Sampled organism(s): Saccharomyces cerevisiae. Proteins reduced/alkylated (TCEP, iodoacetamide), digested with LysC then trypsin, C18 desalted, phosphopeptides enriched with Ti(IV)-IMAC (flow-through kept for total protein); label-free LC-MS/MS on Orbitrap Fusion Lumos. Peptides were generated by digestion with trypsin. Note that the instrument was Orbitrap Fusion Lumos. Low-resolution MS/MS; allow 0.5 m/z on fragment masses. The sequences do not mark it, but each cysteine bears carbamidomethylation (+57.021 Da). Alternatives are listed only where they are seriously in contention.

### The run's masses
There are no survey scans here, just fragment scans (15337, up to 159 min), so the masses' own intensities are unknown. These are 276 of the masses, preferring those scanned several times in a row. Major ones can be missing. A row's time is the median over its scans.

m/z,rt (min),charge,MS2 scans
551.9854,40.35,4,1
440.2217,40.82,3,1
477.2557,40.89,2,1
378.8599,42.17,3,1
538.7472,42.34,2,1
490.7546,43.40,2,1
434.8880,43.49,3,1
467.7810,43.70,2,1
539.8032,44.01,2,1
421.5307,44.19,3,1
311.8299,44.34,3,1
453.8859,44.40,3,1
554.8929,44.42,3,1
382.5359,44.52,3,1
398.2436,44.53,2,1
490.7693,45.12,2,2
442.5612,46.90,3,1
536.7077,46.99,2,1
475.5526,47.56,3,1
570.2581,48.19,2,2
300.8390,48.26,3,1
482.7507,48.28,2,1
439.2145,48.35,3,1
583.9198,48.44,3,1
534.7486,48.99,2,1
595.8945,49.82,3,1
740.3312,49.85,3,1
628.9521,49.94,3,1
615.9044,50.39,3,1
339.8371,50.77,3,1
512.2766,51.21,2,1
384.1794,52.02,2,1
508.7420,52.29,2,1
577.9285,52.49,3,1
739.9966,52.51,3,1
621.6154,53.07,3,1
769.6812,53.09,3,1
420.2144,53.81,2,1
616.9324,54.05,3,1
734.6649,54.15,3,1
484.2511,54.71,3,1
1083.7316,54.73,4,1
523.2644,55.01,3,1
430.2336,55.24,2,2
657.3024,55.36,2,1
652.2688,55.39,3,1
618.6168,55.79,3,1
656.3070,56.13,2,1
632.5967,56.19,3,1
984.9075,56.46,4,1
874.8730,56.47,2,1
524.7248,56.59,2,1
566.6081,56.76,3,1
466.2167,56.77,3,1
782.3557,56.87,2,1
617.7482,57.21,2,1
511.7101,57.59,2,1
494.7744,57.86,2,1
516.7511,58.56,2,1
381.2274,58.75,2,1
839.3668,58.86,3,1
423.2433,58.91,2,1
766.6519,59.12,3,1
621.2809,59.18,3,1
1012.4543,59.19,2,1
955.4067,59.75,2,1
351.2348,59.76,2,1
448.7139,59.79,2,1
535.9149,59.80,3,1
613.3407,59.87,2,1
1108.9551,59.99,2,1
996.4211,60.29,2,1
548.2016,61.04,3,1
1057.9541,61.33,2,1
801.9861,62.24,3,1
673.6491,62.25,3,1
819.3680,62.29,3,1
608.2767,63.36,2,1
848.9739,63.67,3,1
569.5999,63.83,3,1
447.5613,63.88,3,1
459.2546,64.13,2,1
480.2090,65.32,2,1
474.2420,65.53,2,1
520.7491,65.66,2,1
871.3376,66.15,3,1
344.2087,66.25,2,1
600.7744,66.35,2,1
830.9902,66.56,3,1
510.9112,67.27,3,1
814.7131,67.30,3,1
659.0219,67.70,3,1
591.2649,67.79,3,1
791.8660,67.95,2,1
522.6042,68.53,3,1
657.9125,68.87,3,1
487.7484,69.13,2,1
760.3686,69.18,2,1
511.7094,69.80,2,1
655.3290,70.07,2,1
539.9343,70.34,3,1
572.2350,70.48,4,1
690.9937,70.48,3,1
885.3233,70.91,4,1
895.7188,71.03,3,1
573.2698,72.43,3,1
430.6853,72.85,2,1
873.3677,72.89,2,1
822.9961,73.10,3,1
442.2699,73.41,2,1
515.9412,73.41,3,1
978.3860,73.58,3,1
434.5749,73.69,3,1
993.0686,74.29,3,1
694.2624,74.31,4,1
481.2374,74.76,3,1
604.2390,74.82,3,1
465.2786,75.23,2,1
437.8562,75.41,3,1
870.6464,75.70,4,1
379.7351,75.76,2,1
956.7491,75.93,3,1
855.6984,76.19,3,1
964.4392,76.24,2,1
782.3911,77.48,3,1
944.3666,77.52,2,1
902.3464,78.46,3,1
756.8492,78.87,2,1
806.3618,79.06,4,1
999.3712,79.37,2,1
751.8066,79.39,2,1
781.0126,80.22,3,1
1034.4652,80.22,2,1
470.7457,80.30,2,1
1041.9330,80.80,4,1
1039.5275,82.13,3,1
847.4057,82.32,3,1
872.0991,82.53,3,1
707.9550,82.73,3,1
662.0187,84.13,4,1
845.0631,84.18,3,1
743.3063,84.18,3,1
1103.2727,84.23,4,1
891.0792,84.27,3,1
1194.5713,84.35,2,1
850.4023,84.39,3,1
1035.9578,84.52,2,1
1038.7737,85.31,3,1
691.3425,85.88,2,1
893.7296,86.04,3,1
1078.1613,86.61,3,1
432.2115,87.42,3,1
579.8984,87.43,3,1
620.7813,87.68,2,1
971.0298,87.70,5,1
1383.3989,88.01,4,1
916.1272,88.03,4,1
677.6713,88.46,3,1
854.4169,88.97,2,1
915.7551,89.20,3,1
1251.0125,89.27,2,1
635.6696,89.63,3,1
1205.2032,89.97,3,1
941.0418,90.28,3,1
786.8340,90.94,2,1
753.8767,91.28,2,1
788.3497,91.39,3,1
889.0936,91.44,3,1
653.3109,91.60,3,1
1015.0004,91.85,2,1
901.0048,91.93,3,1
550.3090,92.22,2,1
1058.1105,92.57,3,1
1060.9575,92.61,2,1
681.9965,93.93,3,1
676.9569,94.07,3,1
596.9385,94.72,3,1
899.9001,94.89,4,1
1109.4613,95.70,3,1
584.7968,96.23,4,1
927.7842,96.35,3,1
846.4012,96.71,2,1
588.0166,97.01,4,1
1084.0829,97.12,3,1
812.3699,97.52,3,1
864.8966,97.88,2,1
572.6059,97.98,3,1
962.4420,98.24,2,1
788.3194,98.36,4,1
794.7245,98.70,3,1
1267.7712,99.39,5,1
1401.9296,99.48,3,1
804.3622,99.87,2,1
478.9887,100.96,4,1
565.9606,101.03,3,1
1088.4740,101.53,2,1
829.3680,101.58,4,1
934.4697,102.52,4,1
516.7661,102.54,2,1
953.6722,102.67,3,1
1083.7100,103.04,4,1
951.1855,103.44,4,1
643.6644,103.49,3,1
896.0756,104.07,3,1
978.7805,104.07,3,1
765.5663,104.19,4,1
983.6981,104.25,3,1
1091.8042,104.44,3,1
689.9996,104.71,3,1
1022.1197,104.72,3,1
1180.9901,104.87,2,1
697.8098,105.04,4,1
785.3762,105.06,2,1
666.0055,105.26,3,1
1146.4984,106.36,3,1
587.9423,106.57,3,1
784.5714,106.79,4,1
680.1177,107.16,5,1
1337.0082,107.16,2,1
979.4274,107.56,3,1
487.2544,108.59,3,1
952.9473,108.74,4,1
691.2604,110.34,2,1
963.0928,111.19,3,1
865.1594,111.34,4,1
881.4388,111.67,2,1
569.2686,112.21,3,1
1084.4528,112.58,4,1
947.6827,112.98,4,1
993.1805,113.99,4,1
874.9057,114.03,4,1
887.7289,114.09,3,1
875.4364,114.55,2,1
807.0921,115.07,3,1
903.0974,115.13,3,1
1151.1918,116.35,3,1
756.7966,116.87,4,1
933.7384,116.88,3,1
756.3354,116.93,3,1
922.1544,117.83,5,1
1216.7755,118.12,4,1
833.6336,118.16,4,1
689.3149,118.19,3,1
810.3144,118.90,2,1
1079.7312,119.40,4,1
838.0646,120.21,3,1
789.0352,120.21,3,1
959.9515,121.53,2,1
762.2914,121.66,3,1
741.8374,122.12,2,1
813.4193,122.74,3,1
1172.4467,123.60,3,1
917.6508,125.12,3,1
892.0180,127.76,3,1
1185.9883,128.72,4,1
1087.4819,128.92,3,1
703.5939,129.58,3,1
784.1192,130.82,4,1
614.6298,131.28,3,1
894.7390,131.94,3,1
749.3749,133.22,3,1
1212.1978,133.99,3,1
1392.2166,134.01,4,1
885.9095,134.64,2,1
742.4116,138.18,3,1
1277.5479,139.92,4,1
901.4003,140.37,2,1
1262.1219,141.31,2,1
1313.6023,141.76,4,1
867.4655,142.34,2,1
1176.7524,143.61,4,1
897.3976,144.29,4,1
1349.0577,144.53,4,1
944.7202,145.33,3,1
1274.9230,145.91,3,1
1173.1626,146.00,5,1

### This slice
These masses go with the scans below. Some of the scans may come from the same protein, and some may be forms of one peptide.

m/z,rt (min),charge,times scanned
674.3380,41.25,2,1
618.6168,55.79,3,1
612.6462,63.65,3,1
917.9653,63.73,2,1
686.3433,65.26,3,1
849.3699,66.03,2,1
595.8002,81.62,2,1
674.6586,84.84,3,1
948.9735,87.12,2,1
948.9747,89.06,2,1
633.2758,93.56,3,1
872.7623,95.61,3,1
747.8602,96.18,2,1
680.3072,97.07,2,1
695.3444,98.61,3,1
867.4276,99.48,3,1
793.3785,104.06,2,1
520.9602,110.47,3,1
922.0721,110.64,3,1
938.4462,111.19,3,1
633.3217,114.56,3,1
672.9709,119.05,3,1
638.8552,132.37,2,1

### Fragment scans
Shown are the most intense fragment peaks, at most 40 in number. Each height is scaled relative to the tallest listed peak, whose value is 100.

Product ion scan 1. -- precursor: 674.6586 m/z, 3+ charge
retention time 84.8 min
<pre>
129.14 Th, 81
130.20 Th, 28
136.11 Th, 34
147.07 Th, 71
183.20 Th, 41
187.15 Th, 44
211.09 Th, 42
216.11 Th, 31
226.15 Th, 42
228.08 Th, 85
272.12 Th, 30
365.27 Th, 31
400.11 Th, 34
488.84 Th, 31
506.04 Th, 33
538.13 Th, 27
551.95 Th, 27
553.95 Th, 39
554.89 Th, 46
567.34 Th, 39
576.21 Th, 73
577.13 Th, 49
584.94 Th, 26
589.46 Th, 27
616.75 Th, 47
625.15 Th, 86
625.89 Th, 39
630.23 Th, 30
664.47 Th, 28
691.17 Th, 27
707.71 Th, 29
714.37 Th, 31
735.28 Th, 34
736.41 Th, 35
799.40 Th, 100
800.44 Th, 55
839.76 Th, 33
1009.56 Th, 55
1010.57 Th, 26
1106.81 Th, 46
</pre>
Fragment annotation: y1 (147.07), y3 (365.27), y3^2+ (183.20), y7 (799.40), y9 (1009.56), y10^2+ (553.95), y13^2+ (691.17), y14^2+ (735.28), b2 (228.08), y1-H2O (129.14), b2-NH3 (211.09), b6-H3PO4^2+ (272.12), y7 isotope (800.44), y9 isotope (1010.57)
Likeliest peptide: LNTS[Phospho]GSSTSPPLPSHLAM[Oxidation]K at M+1 (confidence 0.40); or LNT[Phospho]SGSSTSPPLPSHLAM[Oxidation]K at M+1 (confidence 0.30); or LNTSGS[Phospho]STSPPLPSHLAM[Oxidation]K at M+1 (confidence 0.10); or LNTSGSSTS[Phospho]PPLPSHLAM[Oxidation]K at M+1 (confidence 0.10)
The site of the modification is ambiguous.
Protein: Nuclear mRNA export protein SAC3 (SAC3, P46674)

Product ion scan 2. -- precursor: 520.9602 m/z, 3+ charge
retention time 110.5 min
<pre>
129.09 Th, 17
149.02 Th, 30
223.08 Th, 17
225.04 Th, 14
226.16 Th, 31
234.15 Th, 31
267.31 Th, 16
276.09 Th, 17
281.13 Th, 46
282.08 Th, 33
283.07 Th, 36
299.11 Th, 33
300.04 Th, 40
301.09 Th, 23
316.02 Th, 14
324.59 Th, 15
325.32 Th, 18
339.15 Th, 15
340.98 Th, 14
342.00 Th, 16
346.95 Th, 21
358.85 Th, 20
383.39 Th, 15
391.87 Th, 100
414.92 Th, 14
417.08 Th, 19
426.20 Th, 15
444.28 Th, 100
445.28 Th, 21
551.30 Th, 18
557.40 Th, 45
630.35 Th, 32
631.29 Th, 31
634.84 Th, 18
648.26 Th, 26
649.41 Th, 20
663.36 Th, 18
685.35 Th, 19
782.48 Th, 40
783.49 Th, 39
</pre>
Fragment annotation: y2 (234.15), y4 (444.28), y5 (557.40), y6 (685.35), y7 (782.48), y7^2+ (391.87), y1-H2O (129.09), b5-H2O (648.26), a4 (551.30), y4 isotope (445.28)
Likeliest peptide: QRT[Phospho]ISLPQLPLSK (confidence 0.60); or QRTIS[Phospho]LPQLPLSK (confidence 0.35)
The site of the modification is ambiguous.
Protein: Dual specificity protein kinase KNS1 (KNS1, P32350)

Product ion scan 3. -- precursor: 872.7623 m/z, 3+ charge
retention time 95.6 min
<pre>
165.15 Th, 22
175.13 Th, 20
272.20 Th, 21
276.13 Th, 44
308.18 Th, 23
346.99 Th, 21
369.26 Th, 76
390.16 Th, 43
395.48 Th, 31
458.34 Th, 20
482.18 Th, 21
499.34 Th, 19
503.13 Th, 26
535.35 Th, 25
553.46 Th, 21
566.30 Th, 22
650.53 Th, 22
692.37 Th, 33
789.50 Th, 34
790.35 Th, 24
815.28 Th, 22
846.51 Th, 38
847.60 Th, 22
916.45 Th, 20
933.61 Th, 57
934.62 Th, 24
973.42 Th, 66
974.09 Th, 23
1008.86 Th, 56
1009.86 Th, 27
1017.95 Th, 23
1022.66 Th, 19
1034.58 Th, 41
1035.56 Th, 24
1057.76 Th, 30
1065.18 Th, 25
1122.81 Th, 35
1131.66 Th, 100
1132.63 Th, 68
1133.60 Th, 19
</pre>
Fragment annotation: y1 (175.13), y2 (272.20), y3 (369.26), y4 (482.18), y6 (692.37), y6^2+ (346.99), y7 (789.50), y7^2+ (395.48), y8 (846.51), y9 (933.61), y10 (1034.58), y11 (1131.66), y11^2+ (566.30), y18^2+ (973.42), y20^2+ (1057.76), b2 (276.13), b3 (390.16), b4 (503.13), y9-NH3 (916.45), y21-H3PO4^2+ (1065.18), y8 isotope (847.60), y9 isotope (934.62), y10 isotope (1035.56), y11 isotope (1132.63)
Likeliest peptide: M[Oxidation]QNIAPSRSSEST[Phospho]PTSGPPLLPPR (confidence 0.25); or M[Oxidation]QNIAPSRSS[Phospho]ESTPTSGPPLLPPR (confidence 0.20); or M[Oxidation]QNIAPSRS[Phospho]SESTPTSGPPLLPPR (confidence 0.20); or M[Oxidation]QNIAPSRSSES[Phospho]TPTSGPPLLPPR (confidence 0.20)
The site of the modification is ambiguous.
Protein: Assembly-complementing factor 4 (ACF4, P47129)

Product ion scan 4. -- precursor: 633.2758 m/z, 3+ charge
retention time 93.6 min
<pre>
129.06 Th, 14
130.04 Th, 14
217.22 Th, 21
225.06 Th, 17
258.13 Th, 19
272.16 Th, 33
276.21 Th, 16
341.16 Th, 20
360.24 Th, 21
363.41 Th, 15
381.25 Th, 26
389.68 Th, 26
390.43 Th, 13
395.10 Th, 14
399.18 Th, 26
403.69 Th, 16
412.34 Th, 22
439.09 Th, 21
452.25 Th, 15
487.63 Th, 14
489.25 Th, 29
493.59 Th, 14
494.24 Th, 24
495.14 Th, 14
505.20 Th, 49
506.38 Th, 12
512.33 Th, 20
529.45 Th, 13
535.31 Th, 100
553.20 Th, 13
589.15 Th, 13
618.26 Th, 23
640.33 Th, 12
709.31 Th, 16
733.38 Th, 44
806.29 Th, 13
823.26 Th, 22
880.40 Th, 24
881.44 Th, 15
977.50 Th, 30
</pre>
Fragment annotation: y2 (276.21), y4 (505.20), y5 (618.26), y6 (733.38), y7 (880.40), y8 (977.50), y8^2+ (489.25), b2 (225.06), b4 (399.18), b5 (512.33), b6 (640.33), y2-H2O (258.13), b4-H2O (381.25), b5-H2O (494.24), b7-H3PO4 (709.31), b8-H3PO4^2+ (412.34), b8-H2O^2+ (452.25), y4 isotope (506.38), y7 isotope (881.44)
Likeliest peptide: HSSSLQS[Phospho]NPFDINDEK (confidence 0.98)
Protein: Vacuolar membrane protein YNL058C (YNL058C, P53947) (or a close relative)

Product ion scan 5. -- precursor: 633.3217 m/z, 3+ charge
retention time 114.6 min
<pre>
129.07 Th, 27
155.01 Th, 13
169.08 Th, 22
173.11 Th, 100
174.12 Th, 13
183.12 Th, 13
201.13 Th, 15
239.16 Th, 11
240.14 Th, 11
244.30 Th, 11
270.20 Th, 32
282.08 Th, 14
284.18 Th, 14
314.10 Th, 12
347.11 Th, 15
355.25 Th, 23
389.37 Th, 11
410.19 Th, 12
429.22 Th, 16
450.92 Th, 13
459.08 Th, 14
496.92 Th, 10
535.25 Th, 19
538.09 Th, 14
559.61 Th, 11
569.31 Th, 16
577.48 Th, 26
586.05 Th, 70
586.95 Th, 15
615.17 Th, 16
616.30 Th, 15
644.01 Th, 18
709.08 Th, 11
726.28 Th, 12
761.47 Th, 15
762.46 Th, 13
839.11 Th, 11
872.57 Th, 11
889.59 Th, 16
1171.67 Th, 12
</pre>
Fragment annotation: y3 (389.37), y6 (761.47), y7 (889.59), y10^2+ (586.05), y12^2+ (709.08), b2 (201.13), y7-NH3 (872.57), b2-H2O (183.12), b3-H3PO4 (270.20), b7-H3PO4 (726.28), a2 (173.11)
Likeliest peptide: SLS[Phospho]LMDPALQKPFNQK at M+1 (confidence 0.75); or S[Phospho]LSLMDPALQKPFNQK at M+1 (confidence 0.25)
The site of the modification is ambiguous.
Protein: SRP-independent targeting protein 1 (SND1, Q04007)

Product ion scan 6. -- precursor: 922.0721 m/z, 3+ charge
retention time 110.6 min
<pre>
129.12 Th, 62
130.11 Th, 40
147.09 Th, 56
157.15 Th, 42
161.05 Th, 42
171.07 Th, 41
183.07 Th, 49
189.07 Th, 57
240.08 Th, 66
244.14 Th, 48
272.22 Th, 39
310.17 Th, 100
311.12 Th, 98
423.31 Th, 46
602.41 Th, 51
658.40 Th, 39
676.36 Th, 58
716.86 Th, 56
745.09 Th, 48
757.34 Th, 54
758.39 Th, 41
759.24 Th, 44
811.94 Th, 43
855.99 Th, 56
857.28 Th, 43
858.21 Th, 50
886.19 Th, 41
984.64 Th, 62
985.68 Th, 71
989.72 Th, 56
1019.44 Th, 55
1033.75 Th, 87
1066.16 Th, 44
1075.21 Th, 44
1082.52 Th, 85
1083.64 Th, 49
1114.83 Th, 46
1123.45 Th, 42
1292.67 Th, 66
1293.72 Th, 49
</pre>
Fragment annotation: y1 (147.09), y2 (310.17), y3 (423.31), y9 (1082.52), y11 (1292.67), y18^2+ (1033.75), y19^3+ (745.09), b2 (189.07), b20^2+ (1114.83), y1-H2O (129.12), y13-H3PO4^2+ (716.86), b2-H2O (171.07), b20-H3PO4^2+ (1066.16), a2 (161.05), y9 isotope (1083.64), y11 isotope (1293.72)
Likeliest peptide: STTNQS[Phospho]PVSDHAS[Phospho]PISTDQDLIYK (confidence 0.65); or STTNQS[Phospho]PVS[Phospho]DHASPISTDQDLIYK (confidence 0.05); or STT[Phospho]NQSPVSDHAS[Phospho]PISTDQDLIYK (confidence 0.05)
The site of the modification is ambiguous.
Protein: Assembly-complementing factor 4 (ACF4, P47129), if the peptide is right

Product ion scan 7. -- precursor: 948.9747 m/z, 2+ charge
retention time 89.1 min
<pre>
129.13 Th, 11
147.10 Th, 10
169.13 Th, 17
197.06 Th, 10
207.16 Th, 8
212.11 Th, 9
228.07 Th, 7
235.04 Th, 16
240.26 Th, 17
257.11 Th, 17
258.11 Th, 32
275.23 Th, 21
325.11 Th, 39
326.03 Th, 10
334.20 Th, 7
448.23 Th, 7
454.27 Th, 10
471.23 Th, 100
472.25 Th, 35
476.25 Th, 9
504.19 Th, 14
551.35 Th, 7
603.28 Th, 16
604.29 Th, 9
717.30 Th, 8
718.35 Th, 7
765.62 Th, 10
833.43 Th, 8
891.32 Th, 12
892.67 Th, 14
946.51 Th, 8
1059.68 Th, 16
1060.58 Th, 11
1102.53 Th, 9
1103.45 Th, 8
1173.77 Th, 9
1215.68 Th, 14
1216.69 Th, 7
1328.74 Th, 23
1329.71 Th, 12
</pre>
Fragment annotation: y1 (147.10), y2 (275.23), y4 (471.23), y1-H2O (129.13), y2-H2O (257.11), y2-NH3 (258.11), y4-NH3 (454.27), b5-H2O (504.19), b6-H2O (603.28), b7-H2O (717.30), b9-H3PO4 (891.32), b11-H3PO4 (1102.53), b12-H3PO4 (1215.68), b13-H3PO4 (1328.74), y4 isotope (472.25), b11-H3PO4 isotope (1103.45), b12-H3PO4 isotope (1216.69), b13-H3PO4 isotope (1329.71)
Likeliest peptide: SAEPHVNSS[Phospho]PNLIPVQK (confidence 0.40); or S[Phospho]AEPHVNSSPNLIPVQK (confidence 0.30); or SAEPHVNS[Phospho]SPNLIPVQK (confidence 0.15)
The site of the modification is ambiguous.
Protein: RNA-binding protein VTS1 (VTS1, Q08831)

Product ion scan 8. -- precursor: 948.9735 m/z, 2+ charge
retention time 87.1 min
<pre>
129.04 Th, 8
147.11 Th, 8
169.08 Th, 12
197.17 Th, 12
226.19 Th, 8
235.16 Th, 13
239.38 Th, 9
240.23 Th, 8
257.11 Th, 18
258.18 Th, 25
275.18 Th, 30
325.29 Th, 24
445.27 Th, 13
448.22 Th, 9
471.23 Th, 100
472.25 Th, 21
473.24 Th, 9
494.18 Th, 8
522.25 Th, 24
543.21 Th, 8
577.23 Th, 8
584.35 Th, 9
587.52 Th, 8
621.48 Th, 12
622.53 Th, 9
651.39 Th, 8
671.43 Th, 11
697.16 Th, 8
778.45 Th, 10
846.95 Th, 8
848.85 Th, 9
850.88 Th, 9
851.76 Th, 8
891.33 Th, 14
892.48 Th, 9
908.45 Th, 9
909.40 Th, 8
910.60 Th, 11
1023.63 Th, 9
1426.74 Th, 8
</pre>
Fragment annotation: y1 (147.11), y2 (275.18), y4 (471.23), y5 (584.35), y8 (908.45), b5 (522.25), b6 (621.48), b13 (1426.74), y1-H2O (129.04), y2-H2O (257.11), y2-NH3 (258.18), b9-H3PO4 (891.33), a5 (494.18), y4 isotope (472.25), b9-H3PO4 isotope (892.48)
Likeliest peptide: SAEPHVNSS[Phospho]PNLIPVQK (confidence 0.80); or SAEPHVNS[Phospho]SPNLIPVQK (confidence 0.15)
The site of the modification is ambiguous.
Protein: RNA-binding protein VTS1 (VTS1, Q08831)

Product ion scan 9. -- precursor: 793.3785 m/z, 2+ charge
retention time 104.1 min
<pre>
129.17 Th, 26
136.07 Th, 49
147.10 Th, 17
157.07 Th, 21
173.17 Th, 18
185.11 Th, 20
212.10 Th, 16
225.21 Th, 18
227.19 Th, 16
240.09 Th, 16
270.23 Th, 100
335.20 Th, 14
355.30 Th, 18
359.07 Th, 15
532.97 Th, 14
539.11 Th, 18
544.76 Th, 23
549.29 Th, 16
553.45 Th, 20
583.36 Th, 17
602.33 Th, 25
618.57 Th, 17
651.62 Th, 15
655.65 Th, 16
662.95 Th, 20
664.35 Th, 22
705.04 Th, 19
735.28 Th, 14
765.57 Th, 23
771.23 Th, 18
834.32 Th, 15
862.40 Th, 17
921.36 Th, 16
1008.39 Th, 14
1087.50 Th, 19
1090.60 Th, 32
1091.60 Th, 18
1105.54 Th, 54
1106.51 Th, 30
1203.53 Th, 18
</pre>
Fragment annotation: y1 (147.10), y3 (335.20), y5 (549.29), y6 (664.35), y10 (1106.51), y11 (1203.53), y11^2+ (602.33), b2 (157.07), b3 (270.23), y10-H2O^2+ (544.76), y11-H3PO4 (1105.54), y11-H3PO4^2+ (553.45), a4 (355.30), a2 or y1-H2O (129.17)
Likeliest peptide: VGILPSSS[Phospho]TDDVTSK (confidence 0.45); or VGILPSS[Phospho]STDDVTSK (confidence 0.30); or VGILPS[Phospho]SSTDDVTSK (confidence 0.15); or VGILPSSST[Phospho]DDVTSK (confidence 0.05)
The site of the modification is ambiguous.
Protein: Uncharacterized transporter SLY41 (SLY41, P22215)

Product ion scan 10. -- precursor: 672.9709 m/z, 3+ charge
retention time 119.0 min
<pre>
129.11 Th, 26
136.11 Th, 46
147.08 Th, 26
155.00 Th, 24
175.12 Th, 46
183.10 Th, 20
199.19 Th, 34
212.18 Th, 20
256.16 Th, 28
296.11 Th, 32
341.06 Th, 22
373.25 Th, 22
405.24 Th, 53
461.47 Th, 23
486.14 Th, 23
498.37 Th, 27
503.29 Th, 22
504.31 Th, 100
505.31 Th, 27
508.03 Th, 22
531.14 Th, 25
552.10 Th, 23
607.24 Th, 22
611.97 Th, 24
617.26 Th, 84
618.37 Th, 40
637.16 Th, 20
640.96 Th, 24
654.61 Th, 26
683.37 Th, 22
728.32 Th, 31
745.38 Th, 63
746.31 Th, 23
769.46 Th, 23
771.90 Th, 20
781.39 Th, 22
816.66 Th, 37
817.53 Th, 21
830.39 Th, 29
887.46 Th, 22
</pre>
Fragment annotation: y1 (175.12), y3 (405.24), y4 (504.31), y5 (617.26), y6 (745.38), y6^2+ (373.25), y7 (816.66), y8 (887.46), b6-H2O (781.39), b7-H3PO4 (830.39), immonium Y (136.11), y4 isotope (505.31), y5 isotope (618.37), y6 isotope (746.31), y7 isotope (817.53)
Likeliest peptide: ELYS[Phospho]PEEDSAAQLVTER (confidence 0.80); or ELY[Phospho]SPEEDSAAQLVTER (confidence 0.10)
The site of the modification is ambiguous.
Protein: Vacuolar arginine/histidine antiporter YPQ2 (YPQ2, Q06328)

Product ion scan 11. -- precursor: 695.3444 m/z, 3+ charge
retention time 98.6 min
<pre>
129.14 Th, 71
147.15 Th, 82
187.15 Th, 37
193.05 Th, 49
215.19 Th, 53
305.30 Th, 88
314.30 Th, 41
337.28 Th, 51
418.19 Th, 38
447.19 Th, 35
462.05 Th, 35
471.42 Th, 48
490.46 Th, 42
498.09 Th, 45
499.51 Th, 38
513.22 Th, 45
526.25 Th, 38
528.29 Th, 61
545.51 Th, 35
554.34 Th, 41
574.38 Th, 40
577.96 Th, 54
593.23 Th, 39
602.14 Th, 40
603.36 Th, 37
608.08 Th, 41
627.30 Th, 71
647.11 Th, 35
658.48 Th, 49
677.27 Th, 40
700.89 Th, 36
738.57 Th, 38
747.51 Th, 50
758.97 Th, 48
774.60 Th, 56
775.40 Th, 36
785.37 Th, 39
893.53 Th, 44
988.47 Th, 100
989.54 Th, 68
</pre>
Fragment annotation: y1 (147.15), y5 (602.14), y8^2+ (499.51), b4 (526.25), b5 (627.30), b5^2+ (314.30), b8 (988.47), b11^2+ (658.48), y7-H3PO4 (785.37), a1 or y1-H2O (129.14), b8 isotope (989.54)
Likeliest peptide: RIQQTFVDVNNS[Phospho]PNMLK (confidence 0.99)
Protein: Assembly-complementing factor 4 (ACF4, P47129)

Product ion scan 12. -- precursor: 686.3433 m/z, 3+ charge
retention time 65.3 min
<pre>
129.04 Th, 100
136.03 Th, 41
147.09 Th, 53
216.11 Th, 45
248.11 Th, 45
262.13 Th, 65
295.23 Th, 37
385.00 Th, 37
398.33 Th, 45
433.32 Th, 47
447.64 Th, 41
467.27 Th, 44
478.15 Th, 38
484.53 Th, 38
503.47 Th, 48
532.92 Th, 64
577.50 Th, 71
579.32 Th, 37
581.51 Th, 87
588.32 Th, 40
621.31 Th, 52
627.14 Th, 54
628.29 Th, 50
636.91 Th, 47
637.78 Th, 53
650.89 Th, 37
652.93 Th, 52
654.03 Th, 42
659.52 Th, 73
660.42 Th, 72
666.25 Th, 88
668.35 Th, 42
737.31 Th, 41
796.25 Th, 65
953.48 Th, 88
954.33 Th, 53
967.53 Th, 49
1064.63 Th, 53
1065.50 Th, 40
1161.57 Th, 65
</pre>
Fragment annotation: y1 (147.09), y2 (248.11), y4 (478.15), y5 (579.32), y6 (666.25), y7 (737.31), y9 (953.48), y13^2+ (659.52), b9^2+ (503.47), b18^3+ (637.78), y1-H2O (129.04), y9 isotope (954.33)
Likeliest peptide: LPHS[Phospho]PKPPAVSEASTTETK (confidence 0.98)
Protein: Tyrosine-protein phosphatase 2 (PTP2, P29461)

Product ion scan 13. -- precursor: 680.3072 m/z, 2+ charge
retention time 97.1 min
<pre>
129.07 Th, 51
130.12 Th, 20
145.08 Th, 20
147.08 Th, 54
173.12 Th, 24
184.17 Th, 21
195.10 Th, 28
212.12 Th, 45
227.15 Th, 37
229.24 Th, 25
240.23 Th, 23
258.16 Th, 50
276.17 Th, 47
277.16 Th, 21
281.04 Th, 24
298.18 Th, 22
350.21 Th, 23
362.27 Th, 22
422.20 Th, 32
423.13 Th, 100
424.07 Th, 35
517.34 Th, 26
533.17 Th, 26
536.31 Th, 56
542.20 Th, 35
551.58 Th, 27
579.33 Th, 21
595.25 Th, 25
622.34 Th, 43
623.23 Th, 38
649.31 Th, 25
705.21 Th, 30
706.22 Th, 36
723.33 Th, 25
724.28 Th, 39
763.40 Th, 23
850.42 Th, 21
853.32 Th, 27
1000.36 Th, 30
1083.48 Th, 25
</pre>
Fragment annotation: y1 (147.08), y2 (276.17), y3 (423.13), y4 (536.31), y5 (649.31), y6 (763.40), y7 (850.42), b2 (229.24), y1-H2O (129.07), y9-H3PO4^2+ (517.34), b2-NH3 (212.12), b3-H3PO4 (298.18), b5-H2O (579.33), y3 isotope (424.07)
Likeliest peptide: NNS[Phospho]NSNLLFEK (confidence 0.95)
Protein: SRP-independent targeting protein 1 (SND1, Q04007)

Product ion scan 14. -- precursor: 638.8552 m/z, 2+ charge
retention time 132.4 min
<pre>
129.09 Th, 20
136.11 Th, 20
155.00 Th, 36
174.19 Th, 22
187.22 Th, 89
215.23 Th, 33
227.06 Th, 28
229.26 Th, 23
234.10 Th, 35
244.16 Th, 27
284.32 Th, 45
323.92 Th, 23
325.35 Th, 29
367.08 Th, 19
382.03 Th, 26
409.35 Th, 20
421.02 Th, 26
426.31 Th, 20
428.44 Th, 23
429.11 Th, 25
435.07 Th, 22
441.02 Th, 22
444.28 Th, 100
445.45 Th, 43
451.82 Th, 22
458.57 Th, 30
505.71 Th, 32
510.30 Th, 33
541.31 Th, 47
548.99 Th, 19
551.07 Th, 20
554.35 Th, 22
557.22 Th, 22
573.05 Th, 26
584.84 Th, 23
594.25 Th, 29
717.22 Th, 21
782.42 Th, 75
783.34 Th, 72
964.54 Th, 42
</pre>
Fragment annotation: y2 (234.10), y4 (444.28), y5 (557.22), y7 (782.42), b2 (215.23), b3 (382.03), y1-H2O (129.09), y4-H2O (426.31), y9-H3PO4 (964.54), a2 (187.22)
Likeliest peptide: TIS[Phospho]LPQLPLSK (confidence 0.95)
Protein: Dual specificity protein kinase KNS1 (KNS1, P32350)

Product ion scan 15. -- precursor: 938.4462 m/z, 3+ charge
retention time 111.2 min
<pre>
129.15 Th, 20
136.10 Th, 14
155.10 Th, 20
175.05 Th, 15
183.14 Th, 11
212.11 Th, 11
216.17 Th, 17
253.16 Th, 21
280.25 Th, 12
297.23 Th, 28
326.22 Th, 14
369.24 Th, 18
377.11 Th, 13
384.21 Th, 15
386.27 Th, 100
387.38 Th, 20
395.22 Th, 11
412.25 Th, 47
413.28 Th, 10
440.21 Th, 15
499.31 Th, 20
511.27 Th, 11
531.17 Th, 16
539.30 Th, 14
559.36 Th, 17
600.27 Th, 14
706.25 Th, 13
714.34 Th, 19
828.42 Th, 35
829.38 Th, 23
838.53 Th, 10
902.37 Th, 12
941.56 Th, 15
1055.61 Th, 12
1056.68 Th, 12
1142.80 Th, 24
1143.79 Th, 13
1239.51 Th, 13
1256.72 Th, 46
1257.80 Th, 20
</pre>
Fragment annotation: y1 (175.05), y3 (386.27), y4 (499.31), y5 (600.27), y6 (714.34), y7 (828.42), y8 (941.56), y9 (1055.61), y11 (1256.72), b3 (395.22), y3-NH3 (369.24), b2-H3PO4 (183.14), b3-H3PO4 (297.23), b3-H2O (377.11), b4-H3PO4 (412.25), b6-H3PO4 (706.25), a2 (253.16), y3 isotope (387.38), b4-H3PO4 isotope (413.28), y7 isotope (829.38), y11 isotope (1257.80)
Likeliest peptide: S[Phospho]INDFFSKPNNNVNSNINNTLPNR (confidence 0.90); or SINDFFS[Phospho]KPNNNVNSNINNTLPNR (confidence 0.05)
The site of the modification is ambiguous.
Protein: Assembly-complementing factor 4 (ACF4, P47129)

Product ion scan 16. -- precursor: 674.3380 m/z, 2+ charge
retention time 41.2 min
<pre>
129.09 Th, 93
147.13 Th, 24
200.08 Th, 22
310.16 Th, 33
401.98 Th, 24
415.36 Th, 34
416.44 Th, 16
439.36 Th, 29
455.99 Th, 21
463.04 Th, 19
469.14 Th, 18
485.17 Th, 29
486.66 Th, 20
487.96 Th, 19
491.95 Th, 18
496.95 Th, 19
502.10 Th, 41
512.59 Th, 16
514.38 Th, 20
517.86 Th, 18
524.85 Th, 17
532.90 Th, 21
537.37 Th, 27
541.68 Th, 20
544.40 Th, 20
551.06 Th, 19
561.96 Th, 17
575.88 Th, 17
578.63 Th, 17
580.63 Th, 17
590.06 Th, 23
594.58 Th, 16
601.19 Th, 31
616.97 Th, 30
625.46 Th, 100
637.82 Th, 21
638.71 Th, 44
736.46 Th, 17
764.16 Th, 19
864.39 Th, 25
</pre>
Fragment annotation: y1 (147.13), y2 (310.16), y3 (439.36), b5 (514.38), b10^2+ (601.19), y1-H2O (129.09), y6-H3PO4 (736.46), y7-H3PO4 (864.39), y8-H3PO4^2+ (496.95), y10-H3PO4^2+ (575.88), precursor-H3PO4^2+ (625.46)
Likeliest peptide: VSAKKT[Phospho]VDEYK (confidence 0.70); or VS[Phospho]AKKTVDEYK (confidence 0.30)
The site of the modification is ambiguous.
Protein: Rho GDP-dissociation inhibitor (RDI1, Q12434)

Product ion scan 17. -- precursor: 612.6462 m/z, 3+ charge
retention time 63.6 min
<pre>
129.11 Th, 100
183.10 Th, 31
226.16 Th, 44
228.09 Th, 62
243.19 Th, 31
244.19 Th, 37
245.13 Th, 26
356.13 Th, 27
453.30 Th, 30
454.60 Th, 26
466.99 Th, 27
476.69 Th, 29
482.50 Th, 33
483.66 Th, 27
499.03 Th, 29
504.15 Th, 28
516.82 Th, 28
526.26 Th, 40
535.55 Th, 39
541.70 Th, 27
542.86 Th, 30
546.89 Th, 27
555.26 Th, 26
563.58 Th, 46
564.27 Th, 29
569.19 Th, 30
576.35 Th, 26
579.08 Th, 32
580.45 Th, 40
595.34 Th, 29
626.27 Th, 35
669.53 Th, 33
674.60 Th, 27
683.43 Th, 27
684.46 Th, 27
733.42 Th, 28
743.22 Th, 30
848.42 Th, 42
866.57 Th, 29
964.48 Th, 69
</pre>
Fragment annotation: y2 (244.19), y5 (626.27), y8 (964.48), y8^2+ (482.50), y9^2+ (546.89), y12^2+ (683.43), b2 (228.09), b3 (356.13), y1-H2O (129.11), y2-H2O (226.16), y8-H3PO4 (866.57)
Likeliest peptide: LNQNSSVKPQINTS[Phospho]PK at M+1 (confidence 0.80); or LNQNSSVKPQINT[Phospho]SPK at M+1 (confidence 0.05)
The site of the modification is ambiguous.
Protein: Nuclear mRNA export protein SAC3 (SAC3, P46674)

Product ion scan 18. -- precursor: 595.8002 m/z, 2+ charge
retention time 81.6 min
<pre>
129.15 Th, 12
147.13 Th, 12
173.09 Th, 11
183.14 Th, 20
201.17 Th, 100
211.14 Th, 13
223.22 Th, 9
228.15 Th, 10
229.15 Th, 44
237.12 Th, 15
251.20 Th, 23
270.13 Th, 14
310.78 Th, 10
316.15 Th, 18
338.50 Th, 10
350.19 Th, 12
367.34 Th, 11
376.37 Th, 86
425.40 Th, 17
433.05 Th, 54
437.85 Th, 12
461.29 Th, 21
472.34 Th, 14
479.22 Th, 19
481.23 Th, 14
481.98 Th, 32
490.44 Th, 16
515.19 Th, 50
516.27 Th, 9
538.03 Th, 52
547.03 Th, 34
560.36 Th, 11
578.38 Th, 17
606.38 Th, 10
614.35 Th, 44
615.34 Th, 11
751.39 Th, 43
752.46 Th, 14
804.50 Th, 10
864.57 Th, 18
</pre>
Fragment annotation: y7^2+ (425.40), y8^2+ (481.98), b2 (229.15), b4 (479.22), b5 (578.38), y3-H3PO4 (316.15), y5-H3PO4 (515.19), y6-H3PO4 (614.35), y7-H3PO4 (751.39), y7-H3PO4^2+ (376.37), y8-H3PO4 (864.57), y8-H3PO4^2+ (433.05), b2-H2O (211.14), b4-H2O (461.29), b5-H2O (560.36), a2 or y2-H3PO4 (201.17), precursor-H3PO4^2+ (547.03), y5-H3PO4 isotope (516.27), y6-H3PO4 isotope (615.34), y7-H3PO4 isotope (752.46)
Likeliest peptide: EVLHVKADS[Phospho]L (confidence 0.99)
Protein: Plasma membrane iron permease (FTR1, P40088)

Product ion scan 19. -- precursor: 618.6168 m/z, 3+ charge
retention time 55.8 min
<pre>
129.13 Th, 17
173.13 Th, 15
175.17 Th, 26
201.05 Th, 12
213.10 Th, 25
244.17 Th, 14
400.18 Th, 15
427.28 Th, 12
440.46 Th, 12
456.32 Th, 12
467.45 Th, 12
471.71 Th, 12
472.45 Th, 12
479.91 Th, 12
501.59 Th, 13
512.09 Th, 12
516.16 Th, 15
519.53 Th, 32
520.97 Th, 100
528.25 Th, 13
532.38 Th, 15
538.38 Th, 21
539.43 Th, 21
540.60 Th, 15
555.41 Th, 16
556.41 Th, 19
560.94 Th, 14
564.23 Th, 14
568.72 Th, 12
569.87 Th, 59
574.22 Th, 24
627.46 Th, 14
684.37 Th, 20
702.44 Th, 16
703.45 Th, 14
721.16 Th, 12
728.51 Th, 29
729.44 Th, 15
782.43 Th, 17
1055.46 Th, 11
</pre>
Fragment annotation: y1 (175.17), y3 (400.18), y7 (782.43), y8^2+ (427.28), y10 (1055.46), y16^3+ (569.87), b5 (574.22), b6 (702.44), b9^2+ (501.59), y6-H3PO4 (627.46), y10-H2O^2+ (519.53), y7-H3PO4 or b6-H2O (684.37)
Likeliest peptide: FPNSQQPDSAGASS[Phospho]PKR (confidence 0.95)
Protein: SRP-independent targeting protein 1 (SND1, Q04007)

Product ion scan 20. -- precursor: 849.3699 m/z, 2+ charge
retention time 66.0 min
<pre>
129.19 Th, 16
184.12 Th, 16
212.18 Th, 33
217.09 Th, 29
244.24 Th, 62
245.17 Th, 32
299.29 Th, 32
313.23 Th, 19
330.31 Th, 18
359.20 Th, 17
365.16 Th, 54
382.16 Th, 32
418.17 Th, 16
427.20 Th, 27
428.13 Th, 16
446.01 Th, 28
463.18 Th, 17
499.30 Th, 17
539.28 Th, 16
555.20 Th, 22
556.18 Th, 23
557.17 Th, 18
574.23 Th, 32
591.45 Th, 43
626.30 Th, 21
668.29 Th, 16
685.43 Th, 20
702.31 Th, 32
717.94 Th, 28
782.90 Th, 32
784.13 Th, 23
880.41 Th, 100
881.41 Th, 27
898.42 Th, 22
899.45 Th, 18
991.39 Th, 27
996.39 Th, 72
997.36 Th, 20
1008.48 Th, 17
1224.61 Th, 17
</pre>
Compared with scan 19, the neutral mass is about 156.10 Da lighter. Recurring here: scan 19's b5 and b6. Shifted by that mass: that scan's y3 to 244.24 (y2 here), y7 to 626.30 (y6 here).
Fragment annotation: y2 (244.24), y6 (626.30), y10 (996.39), b3 (359.20), b4 (446.01), b5 (574.23), b6 (702.31), y1-H2O (129.19), y3-H3PO4 (313.23), y10-H3PO4 (898.42), b5-H2O (556.18), b6-NH3 (685.43), a2 (217.09), a4 (418.17), y10 isotope (997.36)
Likeliest peptide: FPNSQQPDSAGASS[Phospho]PK (confidence 0.80); or FPNSQQPDSAGAS[Phospho]SPK (confidence 0.15); or FPNSQQPDS[Phospho]AGASSPK (confidence 0.05)
The site of the modification is ambiguous.
Protein: SRP-independent targeting protein 1 (SND1, Q04007)

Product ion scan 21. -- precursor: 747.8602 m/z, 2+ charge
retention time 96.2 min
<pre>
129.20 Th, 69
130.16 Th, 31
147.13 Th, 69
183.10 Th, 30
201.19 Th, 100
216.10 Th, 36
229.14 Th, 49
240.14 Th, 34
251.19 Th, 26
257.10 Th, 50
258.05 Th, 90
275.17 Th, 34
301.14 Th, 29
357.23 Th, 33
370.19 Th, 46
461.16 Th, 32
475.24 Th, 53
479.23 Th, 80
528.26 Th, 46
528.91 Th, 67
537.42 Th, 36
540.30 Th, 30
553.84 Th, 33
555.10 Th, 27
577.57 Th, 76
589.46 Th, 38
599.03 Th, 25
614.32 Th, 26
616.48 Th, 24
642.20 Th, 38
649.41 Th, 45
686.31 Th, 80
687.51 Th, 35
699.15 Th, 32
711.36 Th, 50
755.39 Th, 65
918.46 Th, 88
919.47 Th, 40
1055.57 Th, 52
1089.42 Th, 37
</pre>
Fragment annotation: y1 (147.13), y2 (275.17), y4 (475.24), y6 (686.31), b2 (229.14), b4 (479.23), b5 (642.20), y2-H2O (257.10), y3-H2O (370.19), y7-H3PO4 (755.39), y8-H3PO4 (918.46), y9-H3PO4 (1055.57), y9-H3PO4^2+ (528.26), b6-H3PO4 (711.36), b9-H2O (1089.42), a2 (201.19), a5 (614.32), precursor-H3PO4^2+ (699.15), y6 isotope (687.51), y8-H3PO4 isotope (919.47)
Likeliest peptide: DLIHYS[Phospho]PNSLQK (confidence 0.99)
Protein: Tyrosine-protein phosphatase 2 (PTP2, P29461)

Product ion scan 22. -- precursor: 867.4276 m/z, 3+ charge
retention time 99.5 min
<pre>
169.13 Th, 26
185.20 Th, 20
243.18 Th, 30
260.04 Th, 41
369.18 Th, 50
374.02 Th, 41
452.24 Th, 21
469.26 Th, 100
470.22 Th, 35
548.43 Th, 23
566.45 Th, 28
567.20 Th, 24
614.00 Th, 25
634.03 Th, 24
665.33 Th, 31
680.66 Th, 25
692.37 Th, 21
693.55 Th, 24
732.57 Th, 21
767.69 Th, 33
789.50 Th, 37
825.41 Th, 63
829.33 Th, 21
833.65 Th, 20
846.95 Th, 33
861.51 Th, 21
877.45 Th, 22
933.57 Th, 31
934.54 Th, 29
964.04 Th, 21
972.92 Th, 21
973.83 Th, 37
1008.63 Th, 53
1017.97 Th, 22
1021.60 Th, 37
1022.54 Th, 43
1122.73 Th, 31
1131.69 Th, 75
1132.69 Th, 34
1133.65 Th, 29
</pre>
Fragment annotation: y3 (369.18), y3^2+ (185.20), y6 (692.37), y7 (789.50), y9 (933.57), y11 (1131.69), y11^2+ (566.45), y18^2+ (973.83), b2 (260.04), b3 (374.02), y20-H3PO4^2+ (1008.63), b4-H2O (469.26), b15-H2O^2+ (825.41), precursor-H2O^3+ (861.51), b4-H2O isotope (470.22), y11 isotope (1132.69)
Likeliest peptide: MQNIAPSRSSEST[Phospho]PTSGPPLLPPR (confidence 0.35); or MQNIAPSRSS[Phospho]ESTPTSGPPLLPPR (confidence 0.15); or MQNIAPSRSSES[Phospho]TPTSGPPLLPPR (confidence 0.15); or MQNIAPSRS[Phospho]SESTPTSGPPLLPPR (confidence 0.15)
The site of the modification is ambiguous.
Protein: Assembly-complementing factor 4 (ACF4, P47129), if the peptide is right

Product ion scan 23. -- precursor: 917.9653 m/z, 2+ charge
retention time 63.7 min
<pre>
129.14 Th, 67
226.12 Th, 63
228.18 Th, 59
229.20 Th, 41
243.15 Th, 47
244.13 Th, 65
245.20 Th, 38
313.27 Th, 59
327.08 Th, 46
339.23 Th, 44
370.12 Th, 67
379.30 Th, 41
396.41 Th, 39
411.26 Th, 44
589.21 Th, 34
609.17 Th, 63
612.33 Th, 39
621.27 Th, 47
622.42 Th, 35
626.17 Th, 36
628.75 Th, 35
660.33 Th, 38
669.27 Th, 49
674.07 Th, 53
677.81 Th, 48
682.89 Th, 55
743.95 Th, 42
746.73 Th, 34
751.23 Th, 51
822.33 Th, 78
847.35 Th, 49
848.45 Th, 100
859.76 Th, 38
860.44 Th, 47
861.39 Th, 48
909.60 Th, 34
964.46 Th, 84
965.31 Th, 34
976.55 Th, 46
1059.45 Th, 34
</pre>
Fragment annotation: y2 (244.13), y3 (411.26), y5 (626.17), y8 (964.46), y15^2+ (861.39), b2 (228.18), y1-H2O (129.14), y2-H2O (226.12), y3-H3PO4 (313.27), b3-NH3 (339.23), y8 isotope (965.31)
Likeliest peptide: LNQNSSVKPQINTS[Phospho]PK (confidence 0.85)
Protein: Nuclear mRNA export protein SAC3 (SAC3, P46674)

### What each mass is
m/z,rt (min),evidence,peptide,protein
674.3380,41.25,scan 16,VSAKKT[Phospho]VDEYK (site uncertain),RDI1
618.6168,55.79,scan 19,FPNSQQPDSAGASS[Phospho]PKR,SND1
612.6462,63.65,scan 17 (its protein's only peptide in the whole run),LNQNSSVKPQINTS[Phospho]PK at M+1 (site uncertain),SAC3 (rests on one peptide)
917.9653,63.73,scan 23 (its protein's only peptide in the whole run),LNQNSSVKPQINTS[Phospho]PK,SAC3 (rests on one peptide)
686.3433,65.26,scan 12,LPHS[Phospho]PKPPAVSEASTTETK,PTP2
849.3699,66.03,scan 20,FPNSQQPDSAGASS[Phospho]PK (site uncertain),SND1
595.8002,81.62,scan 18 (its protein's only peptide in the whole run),EVLHVKADS[Phospho]L,FTR1 (rests on one peptide)
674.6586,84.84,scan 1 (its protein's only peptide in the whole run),LNTS[Phospho]GSSTSPPLPSHLAM[Oxidation]K at M+1 (site uncertain),SAC3 (rests on one peptide)
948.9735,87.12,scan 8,SAEPHVNSS[Phospho]PNLIPVQK (site uncertain),VTS1
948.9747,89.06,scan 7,SAEPHVNSS[Phospho]PNLIPVQK (site uncertain),VTS1
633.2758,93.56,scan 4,HSSSLQS[Phospho]NPFDINDEK,YNL058C (or a close relative)
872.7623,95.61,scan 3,M[Oxidation]QNIAPSRSSEST[Phospho]PTSGPPLLPPR (site uncertain),ACF4
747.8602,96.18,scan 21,DLIHYS[Phospho]PNSLQK,PTP2
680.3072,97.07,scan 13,NNS[Phospho]NSNLLFEK,SND1
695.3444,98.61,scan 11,RIQQTFVDVNNS[Phospho]PNMLK,ACF4
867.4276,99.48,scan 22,MQNIAPSRSSEST[Phospho]PTSGPPLLPPR (only a guess),"ACF4, if the peptide is right"
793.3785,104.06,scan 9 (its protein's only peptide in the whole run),VGILPSSS[Phospho]TDDVTSK (site uncertain),SLY41 (rests on one peptide)
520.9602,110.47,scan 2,QRT[Phospho]ISLPQLPLSK (site uncertain),KNS1
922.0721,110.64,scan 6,STTNQS[Phospho]PVSDHAS[Phospho]PISTDQDLIYK (uncertain),"ACF4, if the peptide is right"
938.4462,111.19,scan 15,S[Phospho]INDFFSKPNNNVNSNINNTLPNR (site uncertain),ACF4
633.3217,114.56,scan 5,SLS[Phospho]LMDPALQKPFNQK at M+1 (site uncertain),SND1
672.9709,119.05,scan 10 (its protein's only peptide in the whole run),ELYS[Phospho]PEEDSAAQLVTER (site uncertain),YPQ2 (rests on one peptide)
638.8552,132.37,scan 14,TIS[Phospho]LPQLPLSK,KNS1

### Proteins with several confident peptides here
- Scans 1, 17 and 23: 2 peptides of Nuclear mRNA export protein SAC3 (SAC3, P46674). These scans cover residues 587-602 and 1173-1191 of its 1301 residues.
- Scans 2 and 14: 2 peptides of Dual specificity protein kinase KNS1 (KNS1, P32350). These scans cover residues 181-193 of its 737 residues.
- Scans 3, 11 and 15: 3 peptides of Assembly-complementing factor 4 (ACF4, P47129). These scans cover residues 145-161, 165-188 and 200-223 of its 309 residues. Scans 6 and 22 may belong here too.
- Scans 5, 13, 19 and 20: 4 peptides of SRP-independent targeting protein 1 (SND1, Q04007). These scans cover residues 540-572 and 690-700 of its 877 residues.
- Scans 12 and 21: 2 peptides of Tyrosine-protein phosphatase 2 (PTP2, P29461). These scans cover residues 253-264 and 427-445 of its 750 residues.